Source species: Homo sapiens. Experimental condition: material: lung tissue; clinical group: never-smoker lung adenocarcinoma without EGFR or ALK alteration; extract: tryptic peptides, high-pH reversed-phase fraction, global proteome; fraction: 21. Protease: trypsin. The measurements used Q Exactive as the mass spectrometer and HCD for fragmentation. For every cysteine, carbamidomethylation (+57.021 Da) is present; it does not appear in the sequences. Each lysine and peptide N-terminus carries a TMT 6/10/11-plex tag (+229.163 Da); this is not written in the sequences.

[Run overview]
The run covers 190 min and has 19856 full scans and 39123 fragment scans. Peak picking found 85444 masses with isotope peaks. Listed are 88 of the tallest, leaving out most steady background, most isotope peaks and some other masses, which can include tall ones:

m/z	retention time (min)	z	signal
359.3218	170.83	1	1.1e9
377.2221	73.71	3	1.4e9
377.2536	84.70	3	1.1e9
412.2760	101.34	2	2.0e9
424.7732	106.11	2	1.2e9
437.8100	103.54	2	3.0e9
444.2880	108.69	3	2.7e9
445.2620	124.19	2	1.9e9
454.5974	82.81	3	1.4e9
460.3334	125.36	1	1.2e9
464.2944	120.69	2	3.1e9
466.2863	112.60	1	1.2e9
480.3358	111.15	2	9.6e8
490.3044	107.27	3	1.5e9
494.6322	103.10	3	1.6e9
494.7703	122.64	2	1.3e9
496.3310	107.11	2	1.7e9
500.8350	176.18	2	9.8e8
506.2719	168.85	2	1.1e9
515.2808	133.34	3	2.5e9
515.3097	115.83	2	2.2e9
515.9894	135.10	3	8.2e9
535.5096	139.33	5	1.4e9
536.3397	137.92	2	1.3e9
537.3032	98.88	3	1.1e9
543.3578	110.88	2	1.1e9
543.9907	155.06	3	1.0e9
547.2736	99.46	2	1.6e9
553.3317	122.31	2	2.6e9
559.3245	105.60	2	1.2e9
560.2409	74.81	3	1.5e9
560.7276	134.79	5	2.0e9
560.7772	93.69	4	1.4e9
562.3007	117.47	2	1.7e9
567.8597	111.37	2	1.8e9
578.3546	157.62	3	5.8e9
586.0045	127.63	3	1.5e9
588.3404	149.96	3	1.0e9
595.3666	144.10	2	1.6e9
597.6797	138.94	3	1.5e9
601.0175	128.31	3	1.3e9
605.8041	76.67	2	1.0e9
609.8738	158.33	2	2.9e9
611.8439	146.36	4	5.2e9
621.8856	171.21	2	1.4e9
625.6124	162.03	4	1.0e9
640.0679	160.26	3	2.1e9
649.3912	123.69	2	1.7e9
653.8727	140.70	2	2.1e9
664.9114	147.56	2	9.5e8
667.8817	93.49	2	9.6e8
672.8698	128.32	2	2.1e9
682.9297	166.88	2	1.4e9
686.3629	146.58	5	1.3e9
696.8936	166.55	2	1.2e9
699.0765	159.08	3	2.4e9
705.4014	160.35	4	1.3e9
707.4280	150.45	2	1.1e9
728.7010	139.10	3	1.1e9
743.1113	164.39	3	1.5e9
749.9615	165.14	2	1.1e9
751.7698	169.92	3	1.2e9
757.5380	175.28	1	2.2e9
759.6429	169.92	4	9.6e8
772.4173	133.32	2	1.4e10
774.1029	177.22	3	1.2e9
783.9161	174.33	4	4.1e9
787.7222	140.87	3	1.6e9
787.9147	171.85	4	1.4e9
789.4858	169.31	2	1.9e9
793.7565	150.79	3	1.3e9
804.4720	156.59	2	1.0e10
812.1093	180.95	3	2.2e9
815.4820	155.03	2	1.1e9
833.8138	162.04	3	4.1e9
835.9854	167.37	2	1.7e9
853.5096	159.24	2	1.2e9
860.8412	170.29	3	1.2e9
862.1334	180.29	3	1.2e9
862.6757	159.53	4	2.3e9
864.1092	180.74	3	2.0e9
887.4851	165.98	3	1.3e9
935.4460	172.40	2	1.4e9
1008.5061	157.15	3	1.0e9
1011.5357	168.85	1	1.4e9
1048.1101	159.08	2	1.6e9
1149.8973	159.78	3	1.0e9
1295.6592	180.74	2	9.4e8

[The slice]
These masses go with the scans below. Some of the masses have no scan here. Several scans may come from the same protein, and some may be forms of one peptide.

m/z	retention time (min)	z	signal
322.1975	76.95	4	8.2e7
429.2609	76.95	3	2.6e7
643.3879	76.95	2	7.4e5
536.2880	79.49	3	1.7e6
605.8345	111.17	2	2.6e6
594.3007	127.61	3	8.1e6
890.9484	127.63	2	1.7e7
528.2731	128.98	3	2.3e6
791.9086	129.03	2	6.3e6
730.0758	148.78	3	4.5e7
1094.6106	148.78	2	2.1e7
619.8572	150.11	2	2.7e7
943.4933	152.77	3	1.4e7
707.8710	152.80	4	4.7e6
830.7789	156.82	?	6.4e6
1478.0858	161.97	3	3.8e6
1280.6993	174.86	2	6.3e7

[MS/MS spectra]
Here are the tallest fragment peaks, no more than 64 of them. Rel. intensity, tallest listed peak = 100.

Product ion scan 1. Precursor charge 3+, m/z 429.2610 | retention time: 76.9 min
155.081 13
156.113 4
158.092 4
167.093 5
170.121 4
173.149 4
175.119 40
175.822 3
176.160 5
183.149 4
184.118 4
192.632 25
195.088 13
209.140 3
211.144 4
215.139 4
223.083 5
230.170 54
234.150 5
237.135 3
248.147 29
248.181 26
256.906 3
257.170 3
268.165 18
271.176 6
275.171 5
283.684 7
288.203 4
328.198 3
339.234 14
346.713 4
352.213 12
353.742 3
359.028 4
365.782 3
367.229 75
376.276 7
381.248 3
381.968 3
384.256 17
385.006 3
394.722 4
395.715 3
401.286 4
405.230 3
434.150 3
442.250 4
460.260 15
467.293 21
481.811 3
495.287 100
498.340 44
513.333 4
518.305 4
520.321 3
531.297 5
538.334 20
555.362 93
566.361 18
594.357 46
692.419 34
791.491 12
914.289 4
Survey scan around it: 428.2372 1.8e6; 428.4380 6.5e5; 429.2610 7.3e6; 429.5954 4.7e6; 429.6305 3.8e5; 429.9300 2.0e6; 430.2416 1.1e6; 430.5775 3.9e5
Possible identities:
  HQVHGPLLR - secure, 99%
Annotation: {"175.119": "y1+", "288.203": "y2+", "401.286": "y3+", "498.340": "y4+", "555.362": "y5+", "692.419": "y6+", "346.713": "y6++", "791.491": "y7+", "367.229": "b1+", "184.118": "b1++", "495.287": "b2+", "248.147": "b2++", "594.357": "b3+", "394.722": "b5++", "158.092": "y1-NH3+", "271.176": "y2-NH3+", "384.256": "y3-NH3+", "192.632": "y3-NH3++", "538.334": "y5-NH3+", "339.234": "a1+", "467.293": "a2+", "566.361": "a3+", "155.081": "int. GP", "167.093": "int. HG-CO", "183.149": "int. PL-CO", "195.088": "int. HG", "209.140": "int. VH-CO", "211.144": "int. PL", "237.135": "int. VH", "268.165": "int. GPL", "381.248": "int. GPLL", "230.170": "cleaved tag"}

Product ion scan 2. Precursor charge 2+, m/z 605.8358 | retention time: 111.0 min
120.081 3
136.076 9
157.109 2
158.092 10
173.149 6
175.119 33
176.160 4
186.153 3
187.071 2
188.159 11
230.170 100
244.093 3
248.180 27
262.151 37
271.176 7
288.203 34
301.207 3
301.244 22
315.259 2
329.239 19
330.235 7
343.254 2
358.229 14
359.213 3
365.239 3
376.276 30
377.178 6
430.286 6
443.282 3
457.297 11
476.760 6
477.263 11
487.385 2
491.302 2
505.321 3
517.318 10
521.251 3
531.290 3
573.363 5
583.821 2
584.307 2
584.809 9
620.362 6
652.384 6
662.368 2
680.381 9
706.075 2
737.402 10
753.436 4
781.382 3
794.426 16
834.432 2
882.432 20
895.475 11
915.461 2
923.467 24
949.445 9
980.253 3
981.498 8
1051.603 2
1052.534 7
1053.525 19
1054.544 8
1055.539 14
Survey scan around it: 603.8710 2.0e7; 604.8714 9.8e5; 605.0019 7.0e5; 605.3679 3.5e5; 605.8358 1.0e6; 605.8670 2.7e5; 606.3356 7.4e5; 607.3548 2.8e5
Possible identities:
  VTSYGGELR - secure, 99%
Annotation: {"175.119": "y1+", "288.203": "y2+", "531.290": "y5+", "781.382": "y7+", "882.432": "y8+", "329.239": "b1+", "430.286": "b2+", "517.318": "b3+", "680.381": "b4+", "737.402": "b5+", "794.426": "b6+", "923.467": "b7+", "157.109": "y1-H2O+", "158.092": "y1-NH3+", "271.176": "y2-NH3+", "662.368": "b4-H2O+", "301.244": "a1+", "652.384": "a4+", "895.475": "a7+", "244.093": "int. GGE", "136.076": "imm(Y)", "230.170": "cleaved tag"}

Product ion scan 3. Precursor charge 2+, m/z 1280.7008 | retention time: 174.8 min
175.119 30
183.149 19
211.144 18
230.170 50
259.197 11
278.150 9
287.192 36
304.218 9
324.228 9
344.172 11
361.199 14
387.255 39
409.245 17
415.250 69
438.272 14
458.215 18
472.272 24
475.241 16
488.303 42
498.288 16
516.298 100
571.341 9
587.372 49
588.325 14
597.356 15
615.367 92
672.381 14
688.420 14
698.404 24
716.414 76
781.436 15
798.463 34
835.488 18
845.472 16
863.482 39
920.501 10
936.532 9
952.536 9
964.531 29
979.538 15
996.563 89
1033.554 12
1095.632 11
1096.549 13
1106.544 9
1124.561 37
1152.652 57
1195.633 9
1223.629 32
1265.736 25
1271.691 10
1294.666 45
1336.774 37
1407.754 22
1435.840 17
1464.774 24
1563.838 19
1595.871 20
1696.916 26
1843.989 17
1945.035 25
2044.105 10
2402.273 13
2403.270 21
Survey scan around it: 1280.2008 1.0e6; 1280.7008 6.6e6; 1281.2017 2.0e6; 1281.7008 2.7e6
Possible identities:
  GQTVTFTCVAIGVPTPIINWR isolated at M+1 - secure, 99%
Annotation: {"175.119": "y1+", "361.199": "y2+", "475.241": "y3+", "588.325": "y4+", "798.463": "y6+", "996.563": "y8+", "1095.632": "y9+", "1152.652": "y10+", "1265.736": "y11+", "1336.774": "y12+", "1435.840": "y13+", "1595.871": "y14+", "1696.916": "y15+", "1843.989": "y16+", "1945.035": "y17+", "2044.105": "y18+", "287.192": "b1+", "415.250": "b2+", "516.298": "b3+", "615.367": "b4+", "716.414": "b5+", "863.482": "b6+", "964.531": "b7+", "1124.561": "b8+", "1223.629": "b9+", "1294.666": "b10+", "1407.754": "b11+", "1464.774": "b12+", "1563.838": "b13+", "344.172": "y2-NH3+", "458.215": "y3-NH3+", "781.436": "y6-NH3+", "979.538": "y8-NH3+", "498.288": "b3-H2O+", "597.356": "b4-H2O+", "698.404": "b5-H2O+", "845.472": "b6-H2O+", "1106.544": "b8-H2O+", "259.197": "a1+", "387.255": "a2+", "488.303": "a3+", "587.372": "a4+", "688.420": "a5+", "835.488": "a6+", "936.532": "a7+", "1195.633": "a9+", "1271.691": "precursor-NH3++", "183.149": "int. PI-CO", "211.144": "int. PI", "324.228": "int. PII", "409.245": "int. PTPI", "438.272": "int. PIIN", "230.170": "cleaved tag"}

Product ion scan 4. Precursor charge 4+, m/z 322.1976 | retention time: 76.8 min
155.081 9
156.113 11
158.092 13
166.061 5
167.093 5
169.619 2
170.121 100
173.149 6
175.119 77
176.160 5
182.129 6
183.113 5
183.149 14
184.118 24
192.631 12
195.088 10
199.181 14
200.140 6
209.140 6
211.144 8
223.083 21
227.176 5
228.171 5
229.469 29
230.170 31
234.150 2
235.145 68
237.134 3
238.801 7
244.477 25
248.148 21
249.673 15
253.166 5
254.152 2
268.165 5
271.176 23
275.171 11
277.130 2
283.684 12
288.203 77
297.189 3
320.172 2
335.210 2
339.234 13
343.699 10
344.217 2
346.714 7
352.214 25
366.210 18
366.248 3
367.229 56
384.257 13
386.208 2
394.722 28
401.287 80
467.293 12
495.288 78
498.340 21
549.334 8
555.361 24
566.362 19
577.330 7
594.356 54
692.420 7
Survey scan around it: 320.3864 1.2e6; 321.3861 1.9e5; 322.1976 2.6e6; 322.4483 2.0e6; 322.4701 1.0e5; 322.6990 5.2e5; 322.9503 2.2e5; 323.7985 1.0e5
The same neutral mass as scan 1, in a different charge state and at about the same time. Shared peaks include scan 1's b5++, y1+, y2+, y3+, y4+, y5+, y6+ and y6++.
Possible identities:
  HQVHGPLLR - secure, 99%
Annotation: {"175.119": "y1+", "288.203": "y2+", "401.287": "y3+", "498.340": "y4+", "249.673": "y4++", "555.361": "y5+", "692.420": "y6+", "346.714": "y6++", "367.229": "b1+", "184.118": "b1++", "495.288": "b2+", "248.148": "b2++", "594.356": "b3+", "366.210": "b4++", "244.477": "b4+++", "394.722": "b5++", "158.092": "y1-NH3+", "271.176": "y2-NH3+", "384.257": "y3-NH3+", "192.631": "y3-NH3++", "577.330": "b3-NH3+", "386.208": "b5-NH3++", "339.234": "a1+", "467.293": "a2+", "566.362": "a3+", "155.081": "int. GP", "167.093": "int. HG-CO", "183.149": "int. PL-CO", "195.088": "int. HG", "199.181": "int. LL-CO", "209.140": "int. VH-CO", "211.144": "int. PL", "227.176": "int. LL", "237.134": "int. VH", "268.165": "int. GPL", "230.170": "cleaved tag"}

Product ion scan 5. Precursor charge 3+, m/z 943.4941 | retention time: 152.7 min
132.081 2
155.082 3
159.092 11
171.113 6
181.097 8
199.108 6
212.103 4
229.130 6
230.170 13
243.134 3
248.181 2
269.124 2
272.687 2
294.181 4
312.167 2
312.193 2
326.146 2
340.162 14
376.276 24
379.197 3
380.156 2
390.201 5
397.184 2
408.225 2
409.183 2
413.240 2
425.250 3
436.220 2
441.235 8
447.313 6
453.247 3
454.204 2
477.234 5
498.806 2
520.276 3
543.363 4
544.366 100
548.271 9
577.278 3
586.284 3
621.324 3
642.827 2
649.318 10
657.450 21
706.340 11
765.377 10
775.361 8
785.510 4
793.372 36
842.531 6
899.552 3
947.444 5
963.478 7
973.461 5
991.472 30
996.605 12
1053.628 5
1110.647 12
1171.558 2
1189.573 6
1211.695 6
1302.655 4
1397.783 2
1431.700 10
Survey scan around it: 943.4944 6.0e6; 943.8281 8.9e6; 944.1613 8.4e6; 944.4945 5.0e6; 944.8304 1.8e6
Possible identities:
  CSATGSPTPTLEWTGGPGGQLPAK - secure, 99%
Annotation: {"376.276": "y1+", "447.313": "y2+", "544.366": "y3+", "272.687": "y3++", "657.450": "y4+", "785.510": "y5+", "842.531": "y6+", "899.552": "y7+", "996.605": "y8+", "498.806": "y8++", "1053.628": "y9+", "1110.647": "y10+", "1211.695": "y11+", "1397.783": "y12+", "390.201": "b1+", "477.234": "b2+", "548.271": "b3+", "649.318": "b4+", "706.340": "b5+", "793.372": "b6+", "991.472": "b8+", "1189.573": "b10+", "1302.655": "b11+", "1431.700": "b12+", "775.361": "b6-H2O+", "973.461": "b8-H2O+", "1171.558": "b10-H2O+", "520.276": "a3+", "621.324": "a4+", "765.377": "a6+", "963.478": "a8+", "155.082": "int. GP", "171.113": "int. PT-CO", "181.097": "int. PT-H2O", "199.108": "int. PT", "212.103": "int. GGP", "243.134": "int. LE", "269.124": "int. GGPG", "294.181": "int. PTL-H2O", "312.193": "int. PTL", "340.162": "int. PGGQ", "413.240": "int. TPTL", "441.235": "int. PTLE", "453.247": "int. PGGQL", "159.092": "imm(W)", "230.170": "cleaved tag"}

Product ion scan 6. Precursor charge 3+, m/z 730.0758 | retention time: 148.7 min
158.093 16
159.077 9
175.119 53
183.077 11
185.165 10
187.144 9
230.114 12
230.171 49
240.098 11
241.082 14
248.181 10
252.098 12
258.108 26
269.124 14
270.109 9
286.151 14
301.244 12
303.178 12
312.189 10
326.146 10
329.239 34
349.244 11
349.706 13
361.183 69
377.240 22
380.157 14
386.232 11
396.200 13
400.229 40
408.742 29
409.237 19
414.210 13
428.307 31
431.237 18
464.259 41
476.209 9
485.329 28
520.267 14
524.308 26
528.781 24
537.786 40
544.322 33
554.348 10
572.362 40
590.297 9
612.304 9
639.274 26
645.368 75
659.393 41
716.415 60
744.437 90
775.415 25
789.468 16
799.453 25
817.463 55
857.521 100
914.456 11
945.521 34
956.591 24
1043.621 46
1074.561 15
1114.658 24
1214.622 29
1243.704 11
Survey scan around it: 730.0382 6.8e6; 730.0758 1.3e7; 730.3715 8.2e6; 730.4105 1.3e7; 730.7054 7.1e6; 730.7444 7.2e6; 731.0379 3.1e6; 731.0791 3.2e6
Possible identities:
  VVGSSGTQEASVLVTIQQR - secure, 99%
Annotation: {"175.119": "y1+", "303.178": "y2+", "431.237": "y3+", "544.322": "y4+", "645.368": "y5+", "744.437": "y6+", "857.521": "y7+", "956.591": "y8+", "1043.621": "y9+", "1114.658": "y10+", "1243.704": "y11+", "329.239": "b1+", "428.307": "b2+", "485.329": "b3+", "572.362": "b4+", "659.393": "b5+", "716.415": "b6+", "817.463": "b7+", "945.521": "b8+", "1074.561": "b9+", "158.093": "y1-NH3+", "286.151": "y2-NH3+", "414.210": "y3-NH3+", "554.348": "b4-H2O+", "799.453": "b7-H2O+", "1214.622": "b11-H2O+", "301.244": "a1+", "789.468": "a7+", "159.077": "int. GT", "230.114": "int. TQ", "240.098": "int. QE-H2O", "258.108": "int. QE", "230.171": "cleaved tag"}

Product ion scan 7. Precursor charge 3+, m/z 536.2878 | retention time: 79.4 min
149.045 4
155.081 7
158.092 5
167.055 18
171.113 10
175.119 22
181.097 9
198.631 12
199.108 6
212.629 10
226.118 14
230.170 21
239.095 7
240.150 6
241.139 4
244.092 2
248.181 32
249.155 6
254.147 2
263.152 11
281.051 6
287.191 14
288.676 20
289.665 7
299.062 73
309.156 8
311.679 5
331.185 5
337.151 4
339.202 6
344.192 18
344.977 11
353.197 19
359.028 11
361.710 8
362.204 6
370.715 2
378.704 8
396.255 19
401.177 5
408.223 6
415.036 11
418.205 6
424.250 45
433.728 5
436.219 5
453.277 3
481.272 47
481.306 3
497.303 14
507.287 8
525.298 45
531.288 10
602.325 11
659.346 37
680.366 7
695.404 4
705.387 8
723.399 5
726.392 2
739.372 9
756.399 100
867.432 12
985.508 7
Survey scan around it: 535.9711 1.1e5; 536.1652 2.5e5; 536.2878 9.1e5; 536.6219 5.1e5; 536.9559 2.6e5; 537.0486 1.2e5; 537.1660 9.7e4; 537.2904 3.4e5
Possible identities:
  GHTPTQPGALNQ[+0.9840]R - probable, 95%
Annotation: {"175.119": "y1+", "418.205": "y3+", "531.288": "y4+", "602.325": "y5+", "659.346": "y6+", "756.399": "y7+", "378.704": "y7++", "985.508": "y9+", "287.191": "b1+", "424.250": "b2+", "212.629": "b2++", "525.298": "b3+", "263.152": "b3++", "311.679": "b4++", "723.399": "b5+", "362.204": "b5++", "158.092": "y1-NH3+", "401.177": "y3-NH3+", "739.372": "y7-NH3+", "867.432": "y8-NH3+", "507.287": "b3-H2O+", "254.147": "b3-H2O++", "705.387": "b5-H2O+", "353.197": "b5-H2O++", "396.255": "a2+", "497.303": "a3+", "695.404": "a5+", "155.081": "int. PG", "171.113": "int. TP-CO", "181.097": "int. TP-H2O", "199.108": "int. TP", "226.118": "int. QP", "244.092": "int. NQ[+0.9840]", "339.202": "int. PGAL", "230.170": "cleaved tag"}

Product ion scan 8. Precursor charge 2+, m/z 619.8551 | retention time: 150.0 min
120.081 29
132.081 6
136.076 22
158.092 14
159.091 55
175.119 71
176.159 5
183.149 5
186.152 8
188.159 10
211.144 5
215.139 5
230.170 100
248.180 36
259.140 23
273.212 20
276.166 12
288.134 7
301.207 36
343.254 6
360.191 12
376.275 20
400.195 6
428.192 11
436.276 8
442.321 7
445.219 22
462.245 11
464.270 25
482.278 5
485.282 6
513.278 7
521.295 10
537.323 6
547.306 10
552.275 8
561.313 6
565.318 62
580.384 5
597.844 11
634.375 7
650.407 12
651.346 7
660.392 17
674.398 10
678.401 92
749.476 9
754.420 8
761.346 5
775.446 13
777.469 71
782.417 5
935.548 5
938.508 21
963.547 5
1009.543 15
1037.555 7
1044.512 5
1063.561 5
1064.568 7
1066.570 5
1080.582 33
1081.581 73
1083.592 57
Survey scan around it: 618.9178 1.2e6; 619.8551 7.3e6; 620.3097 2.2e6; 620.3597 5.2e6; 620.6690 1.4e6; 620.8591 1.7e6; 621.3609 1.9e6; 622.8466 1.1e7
Possible identities:
  AYTLVWTR - secure, 99%
Annotation: {"175.119": "y1+", "276.166": "y2+", "462.245": "y3+", "561.313": "y4+", "674.398": "y5+", "775.446": "y6+", "938.508": "y7+", "301.207": "b1+", "464.270": "b2+", "565.318": "b3+", "678.401": "b4+", "777.469": "b5+", "963.547": "b6+", "158.092": "y1-NH3+", "259.140": "y2-NH3+", "445.219": "y3-NH3+", "547.306": "b3-H2O+", "660.392": "b4-H2O+", "273.212": "a1+", "436.276": "a2+", "537.323": "a3+", "650.407": "a4+", "749.476": "a5+", "935.548": "a6+", "215.139": "int. TL", "288.134": "int. WT", "136.076": "imm(Y)", "159.091": "imm(W)", "230.170": "cleaved tag"}

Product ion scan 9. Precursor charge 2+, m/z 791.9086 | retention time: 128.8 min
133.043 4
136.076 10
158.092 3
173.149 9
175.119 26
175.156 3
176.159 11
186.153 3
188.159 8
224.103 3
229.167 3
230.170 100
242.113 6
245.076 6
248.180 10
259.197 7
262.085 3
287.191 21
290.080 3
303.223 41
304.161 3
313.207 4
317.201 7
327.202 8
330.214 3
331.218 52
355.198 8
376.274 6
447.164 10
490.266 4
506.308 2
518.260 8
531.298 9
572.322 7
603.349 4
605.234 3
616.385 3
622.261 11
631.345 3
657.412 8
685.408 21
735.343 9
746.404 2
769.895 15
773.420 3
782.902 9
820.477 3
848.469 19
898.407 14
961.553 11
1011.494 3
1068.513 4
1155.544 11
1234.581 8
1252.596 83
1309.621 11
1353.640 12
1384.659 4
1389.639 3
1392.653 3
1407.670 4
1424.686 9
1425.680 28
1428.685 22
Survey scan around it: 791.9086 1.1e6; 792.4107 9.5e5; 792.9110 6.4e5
Possible identities:
  TPSGLYLGTCER - secure, 99%
Annotation: {"175.119": "y1+", "304.161": "y2+", "622.261": "y5+", "735.343": "y6+", "898.407": "y7+", "1011.494": "y8+", "1068.513": "y9+", "1155.544": "y10+", "1252.596": "y11+", "331.218": "b1+", "572.322": "b4+", "685.408": "b5+", "848.469": "b6+", "961.553": "b7+", "158.092": "y1-NH3+", "447.164": "y3-NH3+", "605.234": "y5-NH3+", "1234.581": "y11-H2O+", "303.223": "a1+", "657.412": "a5+", "820.477": "a6+", "782.902": "precursor-H2O++", "224.103": "int. PSG-H2O", "242.113": "int. PSG", "262.085": "int. TC", "290.080": "int. CE", "355.198": "int. PSGL", "518.260": "int. PSGLY", "631.345": "int. PSGLYL", "133.043": "imm(C(cam))", "136.076": "imm(Y)", "230.170": "cleaved tag"}

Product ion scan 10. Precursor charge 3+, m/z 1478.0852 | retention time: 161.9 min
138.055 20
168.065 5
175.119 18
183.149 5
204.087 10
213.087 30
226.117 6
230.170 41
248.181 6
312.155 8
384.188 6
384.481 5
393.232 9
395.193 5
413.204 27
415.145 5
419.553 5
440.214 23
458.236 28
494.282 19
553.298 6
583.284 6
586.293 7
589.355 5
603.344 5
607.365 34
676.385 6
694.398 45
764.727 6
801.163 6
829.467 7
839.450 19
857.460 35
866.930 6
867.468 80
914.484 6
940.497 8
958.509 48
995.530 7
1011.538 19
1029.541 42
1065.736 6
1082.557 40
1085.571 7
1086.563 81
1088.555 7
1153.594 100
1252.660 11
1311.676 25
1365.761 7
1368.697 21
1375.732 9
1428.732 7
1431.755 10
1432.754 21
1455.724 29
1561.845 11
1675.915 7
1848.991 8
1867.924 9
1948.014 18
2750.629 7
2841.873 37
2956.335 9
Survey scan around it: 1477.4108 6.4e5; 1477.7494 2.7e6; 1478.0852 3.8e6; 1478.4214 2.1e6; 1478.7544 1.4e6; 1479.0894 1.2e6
Possible identities:
  YTLSYTAGPQGSPLSDPDVQITGNNIM[+15.9949]LVASQPALQGPER isolated at M+1 - favoured, 80%
  YTLSYTAGPQGSPLSDP[+15.9949]DVQITGNNIMLVASQPALQGPER isolated at M+1 - outside chance, 10%
Too few site-determining ions to place the modification firmly.
Annotation (best match): {"175.119": "y1+", "458.236": "y4+", "586.293": "y5+", "867.468": "y8+", "995.530": "y9+", "1082.557": "y10+", "1153.594": "y11+", "1252.660": "y12+", "1365.761": "y13+", "393.232": "b1+", "494.282": "b2+", "607.365": "b3+", "694.398": "b4+", "857.460": "b5+", "958.509": "b6+", "1029.541": "b7+", "1086.563": "b8+", "1311.676": "b10+", "1368.697": "b11+", "1455.724": "b12+", "1867.924": "b16+", "384.188": "y3-NH3+", "1675.915": "y16-CH4SO+", "1948.014": "y19-CH4SO+", "589.355": "b3-H2O+", "676.385": "b4-H2O+", "839.450": "b5-H2O+", "940.497": "b6-H2O+", "1011.538": "b7-H2O+", "829.467": "a5+", "213.087": "int. DP", "226.117": "int. PQ", "312.155": "int. PDV", "413.204": "int. PLSD", "415.145": "int. SDPD", "440.214": "int. PDVQ", "553.298": "int. PDVQI", "230.170": "cleaved tag"}

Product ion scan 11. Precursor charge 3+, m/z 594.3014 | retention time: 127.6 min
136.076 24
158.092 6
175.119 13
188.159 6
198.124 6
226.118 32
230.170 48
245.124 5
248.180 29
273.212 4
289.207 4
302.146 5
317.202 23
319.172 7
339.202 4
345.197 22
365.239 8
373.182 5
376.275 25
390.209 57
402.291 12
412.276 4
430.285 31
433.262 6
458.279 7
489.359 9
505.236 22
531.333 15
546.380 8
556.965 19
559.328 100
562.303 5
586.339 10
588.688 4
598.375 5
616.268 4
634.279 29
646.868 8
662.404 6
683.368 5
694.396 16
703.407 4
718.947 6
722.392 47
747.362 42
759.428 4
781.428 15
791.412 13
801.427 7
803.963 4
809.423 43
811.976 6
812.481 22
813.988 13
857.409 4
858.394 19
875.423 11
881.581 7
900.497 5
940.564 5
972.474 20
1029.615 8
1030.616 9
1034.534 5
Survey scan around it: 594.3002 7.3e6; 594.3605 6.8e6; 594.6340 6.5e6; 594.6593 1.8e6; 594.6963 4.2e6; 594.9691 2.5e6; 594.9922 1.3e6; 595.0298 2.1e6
Possible identities:
  SIEYSPQLEDAGSR - secure, 99%
Annotation: {"175.119": "y1+", "319.172": "y3+", "390.209": "y4+", "505.236": "y5+", "634.279": "y6+", "747.362": "y7+", "875.423": "y8+", "972.474": "y9+", "317.202": "b1+", "430.285": "b2+", "559.328": "b3+", "722.392": "b4+", "809.423": "b5+", "1034.534": "b7+", "158.092": "y1-NH3+", "245.124": "y2-NH3+", "302.146": "y3-NH3+", "373.182": "y4-NH3+", "616.268": "y6-H2O+", "857.409": "y8-H2O+", "858.394": "y8-NH3+", "412.276": "b2-H2O+", "791.412": "b5-H2O+", "289.207": "a1+", "402.291": "a2+", "531.333": "a3+", "694.396": "a4+", "781.428": "a5+", "198.124": "int. PQ-CO", "226.118": "int. PQ", "339.202": "int. PQL", "136.076": "imm(Y)", "230.170": "cleaved tag"}

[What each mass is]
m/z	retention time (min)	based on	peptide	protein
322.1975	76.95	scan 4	HQVHGPLLR	HSPG2
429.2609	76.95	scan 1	HQVHGPLLR	HSPG2
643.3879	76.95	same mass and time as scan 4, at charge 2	HQVHGPLLR	HSPG2
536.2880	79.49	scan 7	GHTPTQPGALNQ[+0.9840]R	HSPG2
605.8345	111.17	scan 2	VTSYGGELR	HSPG2
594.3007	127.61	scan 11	SIEYSPQLEDAGSR	HSPG2
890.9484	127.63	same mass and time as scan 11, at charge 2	SIEYSPQLEDAGSR	HSPG2
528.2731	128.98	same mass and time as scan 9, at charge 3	TPSGLYLGTCER	HSPG2
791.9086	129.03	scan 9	TPSGLYLGTCER	HSPG2
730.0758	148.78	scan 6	VVGSSGTQEASVLVTIQQR	HSPG2
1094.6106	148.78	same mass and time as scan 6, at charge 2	VVGSSGTQEASVLVTIQQR	HSPG2
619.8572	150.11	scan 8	AYTLVWTR	HSPG2
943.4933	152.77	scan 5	CSATGSPTPTLEWTGGPGGQLPAK	HSPG2
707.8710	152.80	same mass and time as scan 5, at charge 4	CSATGSPTPTLEWTGGPGGQLPAK	HSPG2
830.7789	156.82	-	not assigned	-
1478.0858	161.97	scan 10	YTLSYTAGPQGSPLSDPDVQITGNNIM[+15.9949]LVASQPALQGPER isolated at M+1 (site uncertain)	HSPG2
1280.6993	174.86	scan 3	GQTVTFTCVAIGVPTPIINWR isolated at M+1	HSPG2

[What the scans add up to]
- Scans 1, 2, 3, 4, 5, 6, 7, 8, 9, 10 and 11: 10 peptides of Basement membrane-specific heparan sulfate proteoglycan core protein (HSPG2, P98160). These scans cover residues 93-106, 421-441, 648-660, 1002-1010, 1147-1158, 1417-1456, 1801-1808, 1887-1910, 2505-2523 and 2871-2879 of its 4391 residues.